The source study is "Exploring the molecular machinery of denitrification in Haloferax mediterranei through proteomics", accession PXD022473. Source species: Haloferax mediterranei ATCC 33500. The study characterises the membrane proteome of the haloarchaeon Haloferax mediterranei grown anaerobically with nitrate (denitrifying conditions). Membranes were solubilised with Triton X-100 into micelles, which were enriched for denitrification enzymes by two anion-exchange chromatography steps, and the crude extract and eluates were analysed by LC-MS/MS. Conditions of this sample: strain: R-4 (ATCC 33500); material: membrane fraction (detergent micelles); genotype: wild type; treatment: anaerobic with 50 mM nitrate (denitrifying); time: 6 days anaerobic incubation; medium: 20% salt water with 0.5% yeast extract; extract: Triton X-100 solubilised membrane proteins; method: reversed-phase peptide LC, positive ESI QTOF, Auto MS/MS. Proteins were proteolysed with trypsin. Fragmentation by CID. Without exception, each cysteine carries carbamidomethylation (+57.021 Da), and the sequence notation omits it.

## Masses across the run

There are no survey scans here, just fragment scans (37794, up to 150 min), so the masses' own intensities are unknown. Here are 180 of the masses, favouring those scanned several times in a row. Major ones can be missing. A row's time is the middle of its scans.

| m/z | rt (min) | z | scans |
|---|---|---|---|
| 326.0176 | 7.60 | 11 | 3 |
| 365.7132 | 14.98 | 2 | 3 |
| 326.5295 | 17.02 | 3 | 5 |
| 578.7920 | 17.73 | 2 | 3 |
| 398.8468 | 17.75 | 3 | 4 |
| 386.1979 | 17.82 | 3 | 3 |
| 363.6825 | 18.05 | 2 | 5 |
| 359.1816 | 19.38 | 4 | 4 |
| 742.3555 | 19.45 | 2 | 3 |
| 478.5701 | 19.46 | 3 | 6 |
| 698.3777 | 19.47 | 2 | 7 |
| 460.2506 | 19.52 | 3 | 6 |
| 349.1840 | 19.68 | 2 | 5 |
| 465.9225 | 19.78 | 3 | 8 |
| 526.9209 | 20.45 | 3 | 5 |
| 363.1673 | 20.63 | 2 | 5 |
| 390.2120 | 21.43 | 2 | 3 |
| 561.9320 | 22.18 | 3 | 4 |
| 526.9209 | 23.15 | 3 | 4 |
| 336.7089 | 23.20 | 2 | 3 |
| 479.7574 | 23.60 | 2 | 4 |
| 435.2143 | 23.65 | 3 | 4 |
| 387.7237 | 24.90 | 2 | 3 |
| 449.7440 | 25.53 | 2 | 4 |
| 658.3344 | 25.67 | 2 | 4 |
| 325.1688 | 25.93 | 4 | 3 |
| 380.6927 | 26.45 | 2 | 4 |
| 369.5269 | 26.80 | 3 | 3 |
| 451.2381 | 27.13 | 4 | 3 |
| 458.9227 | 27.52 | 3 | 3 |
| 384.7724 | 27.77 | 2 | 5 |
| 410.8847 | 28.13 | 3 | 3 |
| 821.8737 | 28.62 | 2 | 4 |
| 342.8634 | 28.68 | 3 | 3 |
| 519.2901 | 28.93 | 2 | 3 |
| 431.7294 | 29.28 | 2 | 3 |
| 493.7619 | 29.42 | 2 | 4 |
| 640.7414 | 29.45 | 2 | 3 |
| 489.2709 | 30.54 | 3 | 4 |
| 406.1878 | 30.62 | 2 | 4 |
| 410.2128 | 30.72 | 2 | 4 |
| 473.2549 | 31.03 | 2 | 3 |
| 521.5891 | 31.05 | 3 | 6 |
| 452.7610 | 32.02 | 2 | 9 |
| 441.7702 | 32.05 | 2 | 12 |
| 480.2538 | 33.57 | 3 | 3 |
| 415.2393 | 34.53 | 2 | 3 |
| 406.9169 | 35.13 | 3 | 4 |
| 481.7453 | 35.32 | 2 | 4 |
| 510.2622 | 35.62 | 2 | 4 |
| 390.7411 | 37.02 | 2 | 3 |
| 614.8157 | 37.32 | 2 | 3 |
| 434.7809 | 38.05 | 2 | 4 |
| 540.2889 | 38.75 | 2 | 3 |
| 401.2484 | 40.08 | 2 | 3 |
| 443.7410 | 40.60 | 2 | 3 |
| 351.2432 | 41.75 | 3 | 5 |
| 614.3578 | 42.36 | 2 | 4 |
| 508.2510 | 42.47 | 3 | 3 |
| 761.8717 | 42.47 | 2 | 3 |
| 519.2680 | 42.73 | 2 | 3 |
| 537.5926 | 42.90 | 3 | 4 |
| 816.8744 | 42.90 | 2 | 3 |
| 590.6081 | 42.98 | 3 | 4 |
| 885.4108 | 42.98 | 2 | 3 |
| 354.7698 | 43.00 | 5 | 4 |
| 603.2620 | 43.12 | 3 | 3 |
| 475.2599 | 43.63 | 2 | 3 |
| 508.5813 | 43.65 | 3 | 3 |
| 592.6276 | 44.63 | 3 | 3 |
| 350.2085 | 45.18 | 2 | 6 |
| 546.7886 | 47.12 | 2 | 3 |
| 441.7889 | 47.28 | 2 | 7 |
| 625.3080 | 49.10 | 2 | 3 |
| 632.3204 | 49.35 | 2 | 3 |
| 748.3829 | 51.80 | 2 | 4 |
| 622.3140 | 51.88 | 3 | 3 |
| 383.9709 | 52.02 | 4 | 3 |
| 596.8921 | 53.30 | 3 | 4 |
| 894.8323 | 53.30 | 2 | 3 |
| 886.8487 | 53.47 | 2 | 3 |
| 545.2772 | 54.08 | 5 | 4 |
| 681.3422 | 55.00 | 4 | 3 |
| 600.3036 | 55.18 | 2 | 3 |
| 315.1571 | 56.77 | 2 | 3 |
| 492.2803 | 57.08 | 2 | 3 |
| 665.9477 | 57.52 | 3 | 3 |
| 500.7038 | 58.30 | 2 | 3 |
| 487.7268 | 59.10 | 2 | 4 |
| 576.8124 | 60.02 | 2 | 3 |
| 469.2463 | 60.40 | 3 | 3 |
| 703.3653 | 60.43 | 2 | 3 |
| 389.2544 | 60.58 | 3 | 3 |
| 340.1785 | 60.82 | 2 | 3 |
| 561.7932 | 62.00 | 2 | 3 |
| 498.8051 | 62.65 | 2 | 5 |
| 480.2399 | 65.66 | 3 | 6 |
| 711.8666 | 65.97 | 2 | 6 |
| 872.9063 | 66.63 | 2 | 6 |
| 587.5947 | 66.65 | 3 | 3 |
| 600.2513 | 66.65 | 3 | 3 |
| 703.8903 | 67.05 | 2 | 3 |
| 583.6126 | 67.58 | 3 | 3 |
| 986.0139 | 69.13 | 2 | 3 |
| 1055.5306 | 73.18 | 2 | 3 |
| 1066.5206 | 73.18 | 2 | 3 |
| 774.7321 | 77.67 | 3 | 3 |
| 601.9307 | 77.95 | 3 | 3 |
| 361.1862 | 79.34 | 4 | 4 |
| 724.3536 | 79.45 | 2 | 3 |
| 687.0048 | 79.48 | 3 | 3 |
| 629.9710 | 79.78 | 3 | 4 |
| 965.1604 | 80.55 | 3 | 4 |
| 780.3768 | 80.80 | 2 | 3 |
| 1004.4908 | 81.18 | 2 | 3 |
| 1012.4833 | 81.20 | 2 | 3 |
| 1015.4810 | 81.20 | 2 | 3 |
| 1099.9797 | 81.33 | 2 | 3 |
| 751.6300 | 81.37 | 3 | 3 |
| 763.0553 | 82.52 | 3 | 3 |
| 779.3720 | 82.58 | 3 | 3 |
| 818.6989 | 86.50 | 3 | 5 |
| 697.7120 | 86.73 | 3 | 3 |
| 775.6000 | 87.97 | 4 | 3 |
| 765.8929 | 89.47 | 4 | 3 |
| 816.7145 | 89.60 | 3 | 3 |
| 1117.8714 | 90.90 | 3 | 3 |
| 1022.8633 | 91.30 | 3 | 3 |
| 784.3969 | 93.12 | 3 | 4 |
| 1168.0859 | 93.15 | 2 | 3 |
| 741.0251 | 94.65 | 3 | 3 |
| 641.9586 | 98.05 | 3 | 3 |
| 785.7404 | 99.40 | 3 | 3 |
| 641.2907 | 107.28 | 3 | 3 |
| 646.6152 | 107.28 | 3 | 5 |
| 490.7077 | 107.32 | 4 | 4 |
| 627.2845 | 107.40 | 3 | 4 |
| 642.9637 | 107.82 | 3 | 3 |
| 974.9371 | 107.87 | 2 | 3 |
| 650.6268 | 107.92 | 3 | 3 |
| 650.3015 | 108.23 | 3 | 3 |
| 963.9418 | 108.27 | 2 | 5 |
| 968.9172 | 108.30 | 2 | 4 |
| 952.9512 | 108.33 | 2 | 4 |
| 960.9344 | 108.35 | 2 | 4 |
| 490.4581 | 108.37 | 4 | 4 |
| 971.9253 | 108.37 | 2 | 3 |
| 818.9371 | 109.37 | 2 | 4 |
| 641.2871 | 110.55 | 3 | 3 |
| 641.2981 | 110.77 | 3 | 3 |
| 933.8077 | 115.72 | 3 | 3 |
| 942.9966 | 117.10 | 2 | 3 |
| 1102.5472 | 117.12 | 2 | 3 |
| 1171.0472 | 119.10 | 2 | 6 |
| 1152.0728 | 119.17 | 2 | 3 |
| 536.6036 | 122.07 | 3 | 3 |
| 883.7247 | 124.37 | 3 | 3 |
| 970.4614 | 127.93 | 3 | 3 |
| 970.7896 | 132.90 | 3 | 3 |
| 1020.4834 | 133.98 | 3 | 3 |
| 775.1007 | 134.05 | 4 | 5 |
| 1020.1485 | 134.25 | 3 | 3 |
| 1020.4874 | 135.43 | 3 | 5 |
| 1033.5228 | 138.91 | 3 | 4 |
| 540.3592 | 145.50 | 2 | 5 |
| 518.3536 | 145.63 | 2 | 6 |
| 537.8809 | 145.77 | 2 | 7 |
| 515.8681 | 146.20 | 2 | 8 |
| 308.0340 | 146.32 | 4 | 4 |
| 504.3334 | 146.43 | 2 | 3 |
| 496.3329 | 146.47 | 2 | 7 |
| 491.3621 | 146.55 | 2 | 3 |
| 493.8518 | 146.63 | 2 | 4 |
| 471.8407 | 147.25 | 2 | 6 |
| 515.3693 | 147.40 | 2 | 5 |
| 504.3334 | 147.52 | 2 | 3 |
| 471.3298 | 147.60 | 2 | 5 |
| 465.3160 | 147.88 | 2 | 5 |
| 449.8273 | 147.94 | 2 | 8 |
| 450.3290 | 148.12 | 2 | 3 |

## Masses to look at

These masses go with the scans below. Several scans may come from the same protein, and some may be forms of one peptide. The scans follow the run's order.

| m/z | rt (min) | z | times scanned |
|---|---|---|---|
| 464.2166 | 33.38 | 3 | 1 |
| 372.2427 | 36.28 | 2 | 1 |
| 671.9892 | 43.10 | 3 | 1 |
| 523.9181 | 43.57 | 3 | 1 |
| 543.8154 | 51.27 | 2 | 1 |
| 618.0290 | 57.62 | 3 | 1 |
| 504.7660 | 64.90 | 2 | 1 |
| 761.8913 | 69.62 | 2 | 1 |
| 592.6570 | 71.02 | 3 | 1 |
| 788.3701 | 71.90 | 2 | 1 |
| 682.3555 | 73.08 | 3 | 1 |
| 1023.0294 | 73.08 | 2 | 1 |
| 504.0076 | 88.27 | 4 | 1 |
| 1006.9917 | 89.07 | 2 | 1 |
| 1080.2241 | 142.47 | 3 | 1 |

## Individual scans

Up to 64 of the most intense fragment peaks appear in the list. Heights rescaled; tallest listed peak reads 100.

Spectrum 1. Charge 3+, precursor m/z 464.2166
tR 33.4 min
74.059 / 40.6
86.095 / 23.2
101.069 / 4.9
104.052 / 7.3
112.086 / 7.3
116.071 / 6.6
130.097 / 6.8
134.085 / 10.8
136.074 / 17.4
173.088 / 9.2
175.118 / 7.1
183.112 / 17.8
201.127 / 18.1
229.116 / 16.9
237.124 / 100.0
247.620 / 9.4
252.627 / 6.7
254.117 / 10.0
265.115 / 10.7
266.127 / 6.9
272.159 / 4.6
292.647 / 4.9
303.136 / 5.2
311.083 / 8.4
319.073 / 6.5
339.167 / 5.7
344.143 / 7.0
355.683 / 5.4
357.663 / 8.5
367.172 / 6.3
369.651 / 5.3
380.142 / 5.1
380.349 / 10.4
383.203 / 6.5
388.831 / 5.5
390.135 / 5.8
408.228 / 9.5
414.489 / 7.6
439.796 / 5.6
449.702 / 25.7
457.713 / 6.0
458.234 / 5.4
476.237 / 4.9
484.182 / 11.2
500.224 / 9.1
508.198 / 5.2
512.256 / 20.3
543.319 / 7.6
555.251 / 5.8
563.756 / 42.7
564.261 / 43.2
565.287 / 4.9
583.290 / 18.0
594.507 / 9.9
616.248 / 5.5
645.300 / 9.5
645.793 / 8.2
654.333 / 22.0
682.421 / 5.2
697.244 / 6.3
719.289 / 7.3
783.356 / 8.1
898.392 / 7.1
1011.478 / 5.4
ID: TYDLDEAAEAHR (99%)
Fragment assignments: 74.059 a1 | 86.095 immonium L/I | 112.086 immonium R-NH3 | 136.074 immonium Y | 175.118 y1 | 229.116 internal DL | 237.124 a2 | 265.115 b2 | 344.143 internal DLD | 380.142 b3 | 449.702 y8^2 | 512.256 y4 | 555.251 y10-NH3^2 | 563.756 y10^2 | 564.261 y10^2 iso1 | 565.287 y5-H2O | 583.290 y5 | 654.333 y6 | 719.289 b6-H2O | 898.392 y8 | 1011.478 y9

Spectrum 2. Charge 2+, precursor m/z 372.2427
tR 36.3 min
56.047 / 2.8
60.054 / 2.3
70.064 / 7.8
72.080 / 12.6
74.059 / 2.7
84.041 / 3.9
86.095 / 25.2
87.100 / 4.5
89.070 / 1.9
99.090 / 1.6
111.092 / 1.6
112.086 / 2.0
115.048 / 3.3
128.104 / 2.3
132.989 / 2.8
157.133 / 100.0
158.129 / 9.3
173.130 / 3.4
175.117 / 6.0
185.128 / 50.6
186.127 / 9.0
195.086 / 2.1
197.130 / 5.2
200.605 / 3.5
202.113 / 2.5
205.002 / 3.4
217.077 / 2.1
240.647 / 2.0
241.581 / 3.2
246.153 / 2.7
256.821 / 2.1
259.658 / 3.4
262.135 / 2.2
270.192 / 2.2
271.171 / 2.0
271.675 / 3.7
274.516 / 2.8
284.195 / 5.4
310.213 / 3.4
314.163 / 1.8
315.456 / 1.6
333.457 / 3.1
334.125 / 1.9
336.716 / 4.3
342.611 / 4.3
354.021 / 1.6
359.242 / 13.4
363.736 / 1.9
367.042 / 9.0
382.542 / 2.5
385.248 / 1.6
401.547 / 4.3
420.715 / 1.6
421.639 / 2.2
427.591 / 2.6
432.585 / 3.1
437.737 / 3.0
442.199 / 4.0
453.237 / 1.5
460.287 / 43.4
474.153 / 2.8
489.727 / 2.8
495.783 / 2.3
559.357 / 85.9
ID: AIVTIAR (90%)
Fragment assignments: 72.080 immonium V | 74.059 immonium T | 86.095 immonium L/I | 112.086 immonium R-NH3 | 157.133 a2 | 175.117 y1 | 185.128 b2 | 246.153 y2 | 284.195 b3 | 359.242 y3 | 385.248 b4 | 460.287 y4 | 559.357 y5

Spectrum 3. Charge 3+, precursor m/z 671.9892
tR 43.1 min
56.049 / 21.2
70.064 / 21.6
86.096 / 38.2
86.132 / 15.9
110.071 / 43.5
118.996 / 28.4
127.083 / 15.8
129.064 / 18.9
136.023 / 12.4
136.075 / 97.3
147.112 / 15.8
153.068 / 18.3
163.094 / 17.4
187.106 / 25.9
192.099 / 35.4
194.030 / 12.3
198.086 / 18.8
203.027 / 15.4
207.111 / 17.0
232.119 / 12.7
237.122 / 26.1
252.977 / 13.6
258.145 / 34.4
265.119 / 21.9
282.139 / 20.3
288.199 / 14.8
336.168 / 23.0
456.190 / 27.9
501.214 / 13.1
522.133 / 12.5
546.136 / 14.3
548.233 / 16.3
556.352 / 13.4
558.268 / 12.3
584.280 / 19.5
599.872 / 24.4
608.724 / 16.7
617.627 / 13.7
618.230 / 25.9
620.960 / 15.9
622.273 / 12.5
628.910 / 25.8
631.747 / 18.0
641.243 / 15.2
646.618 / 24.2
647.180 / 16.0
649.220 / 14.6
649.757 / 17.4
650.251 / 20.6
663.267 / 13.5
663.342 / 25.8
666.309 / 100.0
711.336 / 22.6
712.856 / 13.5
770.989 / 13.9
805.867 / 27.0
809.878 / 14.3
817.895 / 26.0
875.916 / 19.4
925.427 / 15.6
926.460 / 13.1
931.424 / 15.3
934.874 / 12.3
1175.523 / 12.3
ID: YTDNVHGLDQSIHQMQK (90%)
Fragment assignments: 86.096 immonium L/I | 110.071 immonium H | 136.075 immonium Y | 147.112 y1 | 237.122 a2 | 258.145 y2-NH3 | 265.119 b2 | 336.168 y5^2 | 666.309 precursor-NH3^3 | 817.895 y14^2 | 925.427 b16-H2O^2

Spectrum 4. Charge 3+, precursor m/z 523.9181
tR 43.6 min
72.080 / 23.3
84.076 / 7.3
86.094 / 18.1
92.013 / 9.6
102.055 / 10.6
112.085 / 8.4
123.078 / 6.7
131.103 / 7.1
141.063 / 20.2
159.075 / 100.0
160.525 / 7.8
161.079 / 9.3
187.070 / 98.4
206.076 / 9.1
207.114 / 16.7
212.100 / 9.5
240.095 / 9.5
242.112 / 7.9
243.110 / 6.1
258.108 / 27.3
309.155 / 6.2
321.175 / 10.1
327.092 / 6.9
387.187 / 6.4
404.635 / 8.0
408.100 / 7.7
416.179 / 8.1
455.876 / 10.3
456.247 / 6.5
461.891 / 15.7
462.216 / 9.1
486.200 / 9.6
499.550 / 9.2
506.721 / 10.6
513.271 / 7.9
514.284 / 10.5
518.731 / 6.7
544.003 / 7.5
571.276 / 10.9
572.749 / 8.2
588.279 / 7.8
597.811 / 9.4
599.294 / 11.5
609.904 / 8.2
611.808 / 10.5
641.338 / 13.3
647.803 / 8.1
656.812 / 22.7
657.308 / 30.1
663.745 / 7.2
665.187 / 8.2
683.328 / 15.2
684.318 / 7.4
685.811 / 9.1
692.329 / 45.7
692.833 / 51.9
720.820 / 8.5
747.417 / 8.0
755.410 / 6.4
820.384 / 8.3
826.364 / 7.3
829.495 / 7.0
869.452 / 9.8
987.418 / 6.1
ID: DAAN(+0.98)GDGVDLTLDHR (50%)
Fragment assignments: 72.080 immonium V | 86.094 immonium L/I | 159.075 a2 | 187.070 b2 | 240.095 b3-H2O | 258.108 b3 | 321.175 y5^2 | 461.891 y13^3 | 513.271 y9^2 | 599.294 y11^2 | 641.338 y5 | 647.803 y12-H2O^2 | 656.812 y12^2 | 657.308 y12^2 iso1 | 683.328 y13-H2O^2 | 692.329 y13^2 | 692.833 y13^2 iso1 | 869.452 y7

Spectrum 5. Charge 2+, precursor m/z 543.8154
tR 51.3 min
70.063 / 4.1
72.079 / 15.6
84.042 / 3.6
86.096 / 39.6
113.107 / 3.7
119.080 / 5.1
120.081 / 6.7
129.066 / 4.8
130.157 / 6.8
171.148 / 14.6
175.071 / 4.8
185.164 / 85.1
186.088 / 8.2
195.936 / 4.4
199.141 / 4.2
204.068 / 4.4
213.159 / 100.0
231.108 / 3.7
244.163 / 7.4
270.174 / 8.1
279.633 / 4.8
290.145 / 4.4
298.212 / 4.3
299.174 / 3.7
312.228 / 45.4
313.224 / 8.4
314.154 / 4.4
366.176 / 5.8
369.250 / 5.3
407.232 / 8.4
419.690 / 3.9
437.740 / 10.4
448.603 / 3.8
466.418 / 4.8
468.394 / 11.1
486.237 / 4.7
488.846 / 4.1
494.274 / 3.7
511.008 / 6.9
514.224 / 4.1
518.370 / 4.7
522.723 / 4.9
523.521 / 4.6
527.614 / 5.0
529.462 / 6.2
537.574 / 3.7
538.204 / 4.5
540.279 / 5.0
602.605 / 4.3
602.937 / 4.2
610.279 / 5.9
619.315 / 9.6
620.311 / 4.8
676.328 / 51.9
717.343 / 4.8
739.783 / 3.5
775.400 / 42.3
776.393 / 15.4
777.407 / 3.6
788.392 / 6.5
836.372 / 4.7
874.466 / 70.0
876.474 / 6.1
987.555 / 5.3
ID: VLVVGPDYPK (99%)
Fragment assignments: 70.063 immonium P | 72.079 immonium V | 86.096 immonium L/I | 185.164 a2 | 213.159 b2 | 244.163 y2 | 312.228 b3 | 369.250 internal LVVG | 407.232 y3 | 437.740 y8^2 | 494.274 y9^2 | 619.315 y5 | 676.328 y6 | 775.400 y7 | 874.466 y8 | 987.555 y9

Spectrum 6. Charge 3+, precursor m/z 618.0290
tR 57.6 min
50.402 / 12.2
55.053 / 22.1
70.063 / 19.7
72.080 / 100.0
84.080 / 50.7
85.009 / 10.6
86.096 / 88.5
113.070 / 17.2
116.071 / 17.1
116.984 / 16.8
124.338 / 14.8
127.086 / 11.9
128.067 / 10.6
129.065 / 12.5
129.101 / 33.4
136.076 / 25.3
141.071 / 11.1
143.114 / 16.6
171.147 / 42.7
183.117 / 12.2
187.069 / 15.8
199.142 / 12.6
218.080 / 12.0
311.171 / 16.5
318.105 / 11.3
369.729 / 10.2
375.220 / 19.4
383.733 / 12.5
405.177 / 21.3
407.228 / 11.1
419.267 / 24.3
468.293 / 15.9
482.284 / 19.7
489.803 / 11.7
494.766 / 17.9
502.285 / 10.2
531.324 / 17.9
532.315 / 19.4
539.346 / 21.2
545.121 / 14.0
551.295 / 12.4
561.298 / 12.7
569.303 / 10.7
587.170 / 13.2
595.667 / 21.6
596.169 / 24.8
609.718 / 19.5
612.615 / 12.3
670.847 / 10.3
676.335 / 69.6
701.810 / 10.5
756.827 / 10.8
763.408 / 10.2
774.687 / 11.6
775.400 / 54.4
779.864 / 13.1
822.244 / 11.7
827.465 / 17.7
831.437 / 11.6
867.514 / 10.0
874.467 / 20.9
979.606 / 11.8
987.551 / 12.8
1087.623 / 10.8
Against scan 5, this peptide measures about 765.45 Da heavier. The peaks in common include that scan's y3, y6, y7, y8 and y9.
ID: VVKPGNK(+43.01)VLVVGPDYPK (55%); or VVK(+43.01)PGNKVLVVGPDYPK (30%)
These differ only in where the modification sits.
Fragment assignments under the best match: 70.063 immonium P | 72.080 immonium V | 84.080 immonium K-NH3 | 86.096 immonium L/I | 129.101 y1-H2O | 136.076 immonium Y | 171.147 a2 | 199.142 b2 | 375.220 b7-NH3^2 | 383.733 b7^2 | 407.228 y3 | 489.803 b9^2 | 539.346 b10^2 | 676.335 y6 | 763.408 y14^2 | 775.400 y7 | 827.465 y15^2 | 874.467 y8 | 987.551 y9

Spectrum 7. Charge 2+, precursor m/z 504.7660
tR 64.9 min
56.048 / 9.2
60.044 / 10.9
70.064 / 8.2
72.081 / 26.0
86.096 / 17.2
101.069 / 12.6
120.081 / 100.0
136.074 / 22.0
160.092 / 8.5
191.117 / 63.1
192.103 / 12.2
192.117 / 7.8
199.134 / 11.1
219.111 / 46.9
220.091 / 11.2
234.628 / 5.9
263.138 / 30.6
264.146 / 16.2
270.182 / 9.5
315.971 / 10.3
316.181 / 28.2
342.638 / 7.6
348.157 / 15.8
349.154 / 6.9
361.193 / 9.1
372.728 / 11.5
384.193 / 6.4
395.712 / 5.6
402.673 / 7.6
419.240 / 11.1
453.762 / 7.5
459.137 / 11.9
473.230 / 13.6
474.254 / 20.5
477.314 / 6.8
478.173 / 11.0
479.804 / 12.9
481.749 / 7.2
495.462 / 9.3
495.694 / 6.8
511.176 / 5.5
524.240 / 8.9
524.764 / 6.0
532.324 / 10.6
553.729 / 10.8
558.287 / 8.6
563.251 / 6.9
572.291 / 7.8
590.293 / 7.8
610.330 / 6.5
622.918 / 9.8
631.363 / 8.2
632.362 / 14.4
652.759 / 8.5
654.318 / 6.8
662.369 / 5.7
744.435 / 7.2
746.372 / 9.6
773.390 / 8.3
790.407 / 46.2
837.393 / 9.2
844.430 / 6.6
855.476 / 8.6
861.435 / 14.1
ID: FAEELRPF (98%)
Fragment assignments: 70.064 immonium P | 86.096 immonium L/I | 120.081 immonium F | 191.117 a2 | 219.111 b2 | 263.138 y2 | 348.157 b3 | 395.712 y6^2 | 419.240 y3 | 532.324 y4 | 590.293 b5 | 746.372 b6 | 773.390 y6-NH3 | 790.407 y6 | 844.430 y7-NH3 | 861.435 y7

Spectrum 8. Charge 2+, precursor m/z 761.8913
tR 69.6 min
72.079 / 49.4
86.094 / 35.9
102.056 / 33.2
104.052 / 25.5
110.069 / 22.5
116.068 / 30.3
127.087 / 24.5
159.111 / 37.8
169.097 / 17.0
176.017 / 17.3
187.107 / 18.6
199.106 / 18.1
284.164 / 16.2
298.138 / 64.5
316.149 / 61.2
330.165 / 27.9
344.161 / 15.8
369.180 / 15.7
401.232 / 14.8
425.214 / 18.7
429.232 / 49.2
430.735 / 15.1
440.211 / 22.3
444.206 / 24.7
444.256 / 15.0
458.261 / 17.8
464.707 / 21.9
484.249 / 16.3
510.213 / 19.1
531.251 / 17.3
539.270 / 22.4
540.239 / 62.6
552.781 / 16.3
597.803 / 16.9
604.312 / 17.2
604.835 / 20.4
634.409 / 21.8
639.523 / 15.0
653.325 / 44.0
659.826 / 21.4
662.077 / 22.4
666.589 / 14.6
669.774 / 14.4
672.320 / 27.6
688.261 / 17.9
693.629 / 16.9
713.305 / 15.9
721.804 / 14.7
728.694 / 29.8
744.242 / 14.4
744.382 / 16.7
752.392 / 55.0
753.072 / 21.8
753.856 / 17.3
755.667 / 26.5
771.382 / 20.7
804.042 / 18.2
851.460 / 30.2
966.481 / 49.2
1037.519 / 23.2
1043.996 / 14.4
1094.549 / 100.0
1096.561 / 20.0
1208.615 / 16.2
ID: VSELGADVVLDYSR (99%)
Fragment assignments: 72.079 immonium V | 86.094 immonium L/I | 102.056 immonium E | 159.111 a2 | 169.097 b2-H2O | 187.107 b2 | 298.138 b3-H2O | 316.149 b3 | 330.165 internal SEL | 425.214 y3 | 429.232 b4 | 539.270 y10-NH3^2 | 540.239 y4 | 604.312 y11^2 | 653.325 y5 | 659.826 y12-H2O^2 | 672.320 b7 | 752.392 y6 | 771.382 b8 | 851.460 y7 | 966.481 y8 | 1037.519 y9 | 1094.549 y10

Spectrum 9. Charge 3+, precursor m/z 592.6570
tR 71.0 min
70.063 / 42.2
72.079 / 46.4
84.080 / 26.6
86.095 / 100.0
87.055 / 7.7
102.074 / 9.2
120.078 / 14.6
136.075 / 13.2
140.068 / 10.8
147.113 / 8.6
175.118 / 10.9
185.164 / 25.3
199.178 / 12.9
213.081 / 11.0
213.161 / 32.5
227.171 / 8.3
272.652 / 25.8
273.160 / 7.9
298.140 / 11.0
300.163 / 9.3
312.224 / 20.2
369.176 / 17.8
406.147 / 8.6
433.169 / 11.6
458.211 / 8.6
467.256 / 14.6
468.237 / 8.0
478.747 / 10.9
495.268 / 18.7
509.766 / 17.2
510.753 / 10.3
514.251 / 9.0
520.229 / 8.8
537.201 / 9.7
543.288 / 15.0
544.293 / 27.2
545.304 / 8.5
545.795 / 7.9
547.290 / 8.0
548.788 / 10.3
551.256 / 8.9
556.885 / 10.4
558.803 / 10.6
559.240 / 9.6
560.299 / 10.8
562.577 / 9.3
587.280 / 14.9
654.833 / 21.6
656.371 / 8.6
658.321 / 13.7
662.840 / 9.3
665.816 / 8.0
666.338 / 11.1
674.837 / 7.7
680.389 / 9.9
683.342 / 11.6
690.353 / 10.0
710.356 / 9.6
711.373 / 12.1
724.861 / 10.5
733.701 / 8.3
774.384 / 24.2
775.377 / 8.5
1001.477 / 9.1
ID: unassigned

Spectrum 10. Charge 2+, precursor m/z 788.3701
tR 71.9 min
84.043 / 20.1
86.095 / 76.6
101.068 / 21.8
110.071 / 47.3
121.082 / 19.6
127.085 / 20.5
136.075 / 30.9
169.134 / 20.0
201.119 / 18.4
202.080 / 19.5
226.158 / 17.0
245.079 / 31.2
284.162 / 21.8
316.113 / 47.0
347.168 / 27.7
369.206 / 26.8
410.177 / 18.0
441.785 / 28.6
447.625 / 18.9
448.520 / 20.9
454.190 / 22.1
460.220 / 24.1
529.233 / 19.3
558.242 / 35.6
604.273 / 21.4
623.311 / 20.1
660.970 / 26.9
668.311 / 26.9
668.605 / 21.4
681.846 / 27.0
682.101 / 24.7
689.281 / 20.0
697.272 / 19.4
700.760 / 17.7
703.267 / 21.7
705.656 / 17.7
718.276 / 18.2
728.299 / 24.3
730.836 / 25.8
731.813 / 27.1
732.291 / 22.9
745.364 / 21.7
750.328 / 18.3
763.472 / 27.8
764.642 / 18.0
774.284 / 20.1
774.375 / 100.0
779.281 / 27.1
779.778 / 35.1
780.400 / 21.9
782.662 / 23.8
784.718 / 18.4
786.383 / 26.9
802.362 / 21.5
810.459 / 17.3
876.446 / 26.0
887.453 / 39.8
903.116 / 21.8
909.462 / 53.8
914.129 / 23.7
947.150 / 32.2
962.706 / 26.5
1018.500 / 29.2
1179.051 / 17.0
ID: DEALEMLGIEQGDR (99%)
Fragment assignments: 86.095 immonium L/I | 245.079 b2 | 316.113 b3 | 347.168 y3 | 558.242 b5 | 604.273 y5 | 689.281 b6 | 774.375 y7 | 802.362 b7 | 887.453 y8 | 1018.500 y9

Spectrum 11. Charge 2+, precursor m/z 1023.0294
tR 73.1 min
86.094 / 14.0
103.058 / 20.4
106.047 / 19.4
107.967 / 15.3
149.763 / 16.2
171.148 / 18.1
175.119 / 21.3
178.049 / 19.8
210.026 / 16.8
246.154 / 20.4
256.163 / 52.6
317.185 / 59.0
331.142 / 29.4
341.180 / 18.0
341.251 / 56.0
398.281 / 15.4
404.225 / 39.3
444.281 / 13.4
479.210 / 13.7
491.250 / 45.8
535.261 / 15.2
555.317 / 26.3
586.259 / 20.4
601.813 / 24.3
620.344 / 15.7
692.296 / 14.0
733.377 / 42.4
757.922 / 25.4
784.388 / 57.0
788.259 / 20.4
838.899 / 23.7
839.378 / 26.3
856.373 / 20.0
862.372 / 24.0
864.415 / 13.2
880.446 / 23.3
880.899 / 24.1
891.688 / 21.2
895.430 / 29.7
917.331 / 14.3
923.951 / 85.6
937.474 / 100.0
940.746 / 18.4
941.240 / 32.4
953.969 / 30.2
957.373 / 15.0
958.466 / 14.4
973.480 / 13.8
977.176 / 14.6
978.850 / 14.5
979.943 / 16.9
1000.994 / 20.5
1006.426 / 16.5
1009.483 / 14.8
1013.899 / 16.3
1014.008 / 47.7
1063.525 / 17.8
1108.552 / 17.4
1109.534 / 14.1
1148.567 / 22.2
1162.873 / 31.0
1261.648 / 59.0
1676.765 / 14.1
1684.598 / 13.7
ID: VVGIGENDPQVGFELSSAAR (99%)
Fragment assignments: 86.094 immonium L/I | 171.148 a2 | 175.119 y1 | 246.154 y2 | 256.163 b3 | 317.185 y3 | 404.225 y4 | 491.250 y5 | 555.317 b6 | 733.377 y7 | 784.388 b8 | 838.899 y16^2 | 864.415 b9-NH3 | 880.446 y8 | 895.430 y17^2 | 923.951 y18^2 | 937.474 y9 | 973.480 y19^2 | 1009.483 b10 | 1014.008 precursor-H2O^2 | 1108.552 b11 | 1148.567 b12-NH3 | 1261.648 y12 | 1676.765 y16

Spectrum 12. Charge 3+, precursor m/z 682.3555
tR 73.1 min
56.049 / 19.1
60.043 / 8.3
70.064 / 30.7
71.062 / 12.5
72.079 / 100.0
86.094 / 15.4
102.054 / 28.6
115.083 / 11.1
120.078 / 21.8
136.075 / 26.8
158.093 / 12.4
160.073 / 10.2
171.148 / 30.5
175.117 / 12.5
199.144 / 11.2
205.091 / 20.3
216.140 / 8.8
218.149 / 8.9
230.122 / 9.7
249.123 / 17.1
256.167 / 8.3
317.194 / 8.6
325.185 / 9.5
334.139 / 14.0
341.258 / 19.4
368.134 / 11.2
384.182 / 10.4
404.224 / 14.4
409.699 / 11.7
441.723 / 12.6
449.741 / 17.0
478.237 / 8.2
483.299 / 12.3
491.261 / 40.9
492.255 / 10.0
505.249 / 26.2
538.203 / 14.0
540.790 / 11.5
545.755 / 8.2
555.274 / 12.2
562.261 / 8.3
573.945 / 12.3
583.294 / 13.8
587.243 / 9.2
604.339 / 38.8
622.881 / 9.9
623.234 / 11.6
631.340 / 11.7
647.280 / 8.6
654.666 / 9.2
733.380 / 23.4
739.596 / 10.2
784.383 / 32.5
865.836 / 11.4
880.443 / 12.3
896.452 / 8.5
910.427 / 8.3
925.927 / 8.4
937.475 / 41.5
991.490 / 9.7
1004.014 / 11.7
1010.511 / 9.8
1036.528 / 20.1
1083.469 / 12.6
The same neutral mass as scan 11, at another charge and at about the same time. Recurring here: scan 11's b8, y1, y3, y4, y5, y7, y8 and y9.
ID: VVGIGENDPQVGFELSSAAR (99%)
Fragment assignments: 70.064 immonium P | 72.079 immonium V | 86.094 immonium L/I | 102.054 immonium E | 120.078 immonium F | 158.093 y1-NH3 | 171.148 a2 | 175.117 y1 | 199.144 b2 | 256.167 b3 | 317.194 y3 | 325.185 internal PQV | 334.139 internal GFE | 404.224 y4 | 491.261 y5 | 604.339 y6 | 631.340 y12^2 | 733.380 y7 | 784.383 b8 | 880.443 y8 | 937.475 y9 | 991.490 b10-H2O | 1036.528 y10

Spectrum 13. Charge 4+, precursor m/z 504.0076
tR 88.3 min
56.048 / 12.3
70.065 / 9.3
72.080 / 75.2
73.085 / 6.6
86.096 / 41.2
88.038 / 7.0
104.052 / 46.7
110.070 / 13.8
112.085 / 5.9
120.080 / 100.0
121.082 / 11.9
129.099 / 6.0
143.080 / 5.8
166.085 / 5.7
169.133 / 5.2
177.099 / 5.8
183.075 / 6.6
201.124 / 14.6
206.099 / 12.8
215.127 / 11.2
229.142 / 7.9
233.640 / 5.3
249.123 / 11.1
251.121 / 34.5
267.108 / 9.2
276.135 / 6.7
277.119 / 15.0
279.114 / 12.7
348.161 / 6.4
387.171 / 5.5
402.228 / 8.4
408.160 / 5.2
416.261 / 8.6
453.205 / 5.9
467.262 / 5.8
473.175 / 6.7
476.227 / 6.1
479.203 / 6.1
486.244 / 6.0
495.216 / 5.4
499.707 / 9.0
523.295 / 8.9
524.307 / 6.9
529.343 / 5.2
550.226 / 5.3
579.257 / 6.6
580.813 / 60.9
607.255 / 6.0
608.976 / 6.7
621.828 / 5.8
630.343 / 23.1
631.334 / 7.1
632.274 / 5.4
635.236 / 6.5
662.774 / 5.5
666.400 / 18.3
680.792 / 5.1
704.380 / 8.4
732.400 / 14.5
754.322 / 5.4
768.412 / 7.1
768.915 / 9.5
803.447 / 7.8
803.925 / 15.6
ID: MFEAAGFVDIEHHILQR (99%)
Fragment assignments: 72.080 immonium V | 73.085 immonium V iso1 | 86.096 immonium L/I | 88.038 immonium D | 104.052 immonium M | 110.070 immonium H | 120.080 immonium F | 121.082 immonium F iso1 | 143.080 internal AA | 249.123 internal FE-CO | 251.121 a2 | 267.108 internal EH | 276.135 internal AGF | 277.119 internal FE | 279.114 b2 | 402.228 y6^2 | 408.160 b3 | 416.261 y3 | 479.203 b4 | 495.216 internal DIEH | 523.295 y8^2 | 529.343 y4 | 550.226 b5 | 579.257 a6 | 580.813 y9^2 | 607.255 b6 | 621.828 y10-NH3^2 | 630.343 y10^2 | 666.400 y5 | 732.400 y12^2 | 754.322 b7

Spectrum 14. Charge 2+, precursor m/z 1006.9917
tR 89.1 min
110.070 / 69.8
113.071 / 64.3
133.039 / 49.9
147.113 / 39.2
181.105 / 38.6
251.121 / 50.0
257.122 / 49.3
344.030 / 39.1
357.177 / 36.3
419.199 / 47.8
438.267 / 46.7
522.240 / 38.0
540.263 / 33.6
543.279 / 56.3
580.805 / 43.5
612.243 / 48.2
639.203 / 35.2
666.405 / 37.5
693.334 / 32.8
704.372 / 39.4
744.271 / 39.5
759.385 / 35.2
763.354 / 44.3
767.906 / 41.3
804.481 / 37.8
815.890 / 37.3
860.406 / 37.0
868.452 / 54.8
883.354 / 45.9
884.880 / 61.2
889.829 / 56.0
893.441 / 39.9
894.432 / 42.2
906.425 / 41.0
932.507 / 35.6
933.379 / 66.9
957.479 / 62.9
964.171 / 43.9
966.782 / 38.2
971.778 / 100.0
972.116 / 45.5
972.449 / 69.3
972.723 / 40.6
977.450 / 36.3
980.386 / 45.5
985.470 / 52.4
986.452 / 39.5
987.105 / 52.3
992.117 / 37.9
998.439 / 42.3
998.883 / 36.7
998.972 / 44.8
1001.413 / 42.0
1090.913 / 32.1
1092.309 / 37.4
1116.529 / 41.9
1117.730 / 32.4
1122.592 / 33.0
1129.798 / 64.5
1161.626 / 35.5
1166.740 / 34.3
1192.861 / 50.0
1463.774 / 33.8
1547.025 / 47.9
ID: MFEAAGFVDIEHHILQR (90%)
Fragment assignments: 110.070 immonium H | 251.121 a2 | 580.805 y9^2 | 666.405 y5 | 759.385 y13-NH3^2 | 767.906 y13^2 | 932.507 y7 | 1463.774 y12

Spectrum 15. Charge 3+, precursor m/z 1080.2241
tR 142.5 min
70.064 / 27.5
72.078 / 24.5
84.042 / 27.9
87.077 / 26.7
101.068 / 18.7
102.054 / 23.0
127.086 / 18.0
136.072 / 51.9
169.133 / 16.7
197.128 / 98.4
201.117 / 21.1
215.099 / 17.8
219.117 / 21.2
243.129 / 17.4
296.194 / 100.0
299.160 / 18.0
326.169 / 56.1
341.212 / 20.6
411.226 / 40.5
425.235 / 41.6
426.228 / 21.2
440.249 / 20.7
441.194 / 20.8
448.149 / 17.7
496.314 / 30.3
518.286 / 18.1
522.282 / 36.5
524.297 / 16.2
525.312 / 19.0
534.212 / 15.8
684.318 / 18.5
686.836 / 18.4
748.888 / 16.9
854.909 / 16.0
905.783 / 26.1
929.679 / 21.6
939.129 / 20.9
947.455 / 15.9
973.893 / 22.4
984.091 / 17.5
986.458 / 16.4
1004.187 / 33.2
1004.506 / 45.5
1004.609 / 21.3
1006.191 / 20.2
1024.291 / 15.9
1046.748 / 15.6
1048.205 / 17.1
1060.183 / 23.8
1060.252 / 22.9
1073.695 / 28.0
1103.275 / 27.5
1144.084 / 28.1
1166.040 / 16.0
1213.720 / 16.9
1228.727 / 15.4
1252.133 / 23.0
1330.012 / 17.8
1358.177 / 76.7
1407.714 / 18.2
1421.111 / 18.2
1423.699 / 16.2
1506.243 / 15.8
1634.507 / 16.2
ID: DIPVVPDILANAGGVTVSYFEWLQDLNHR (60%)
Fragment assignments: 70.064 immonium P | 72.078 immonium V | 102.054 immonium E | 326.169 b3 | 425.235 b4 | 426.228 y3 | 522.282 y4-NH3 | 1004.187 y27^3 | 1252.133 y22^2 | 1358.177 y24^2 | 1407.714 y25^2

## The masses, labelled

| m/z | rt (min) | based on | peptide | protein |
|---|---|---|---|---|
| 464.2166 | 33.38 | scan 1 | TYDLDEAAEAHR | adh11 |
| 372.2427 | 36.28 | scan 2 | AIVTIAR | menG |
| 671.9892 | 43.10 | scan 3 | YTDNVHGLDQSIHQMQK | menG |
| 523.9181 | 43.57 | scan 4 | DAAN(+0.98)GDGVDLTLDHR (only a guess) | adh11, if the peptide is right |
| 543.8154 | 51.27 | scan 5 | VLVVGPDYPK | menG |
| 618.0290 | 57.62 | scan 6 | VVKPGNK(+43.01)VLVVGPDYPK (site uncertain) | menG |
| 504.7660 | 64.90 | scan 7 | FAEELRPF | gdhA1 |
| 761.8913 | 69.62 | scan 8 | VSELGADVVLDYSR | adh11 |
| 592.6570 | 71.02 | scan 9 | unassigned | - |
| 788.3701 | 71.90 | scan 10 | DEALEMLGIEQGDR | menG |
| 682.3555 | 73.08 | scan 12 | VVGIGENDPQVGFELSSAAR | adh11 |
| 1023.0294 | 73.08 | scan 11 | VVGIGENDPQVGFELSSAAR | adh11 |
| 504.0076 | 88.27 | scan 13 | MFEAAGFVDIEHHILQR | menG |
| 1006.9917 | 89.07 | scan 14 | MFEAAGFVDIEHHILQR | menG |
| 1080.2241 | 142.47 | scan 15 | DIPVVPDILANAGGVTVSYFEWLQDLNHR (uncertain) | gdhA1, if the peptide is right |

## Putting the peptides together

- Scans 1, 8, 11 and 12: 3 peptides of NADPH:quinone reductase (adh11, I3R7E7). These scans cover residues 182-195, 236-255 and 295-306 of its 321 residues. Scan 4 may belong here too.
- Scans 2, 3, 5, 6, 10, 13 and 14: 6 peptides of Methyltransferase domain-containing protein (menG, I3R1C4). These scans cover residues 35-48, 66-82, 135-151, 174-190 and 197-203 of its 208 residues.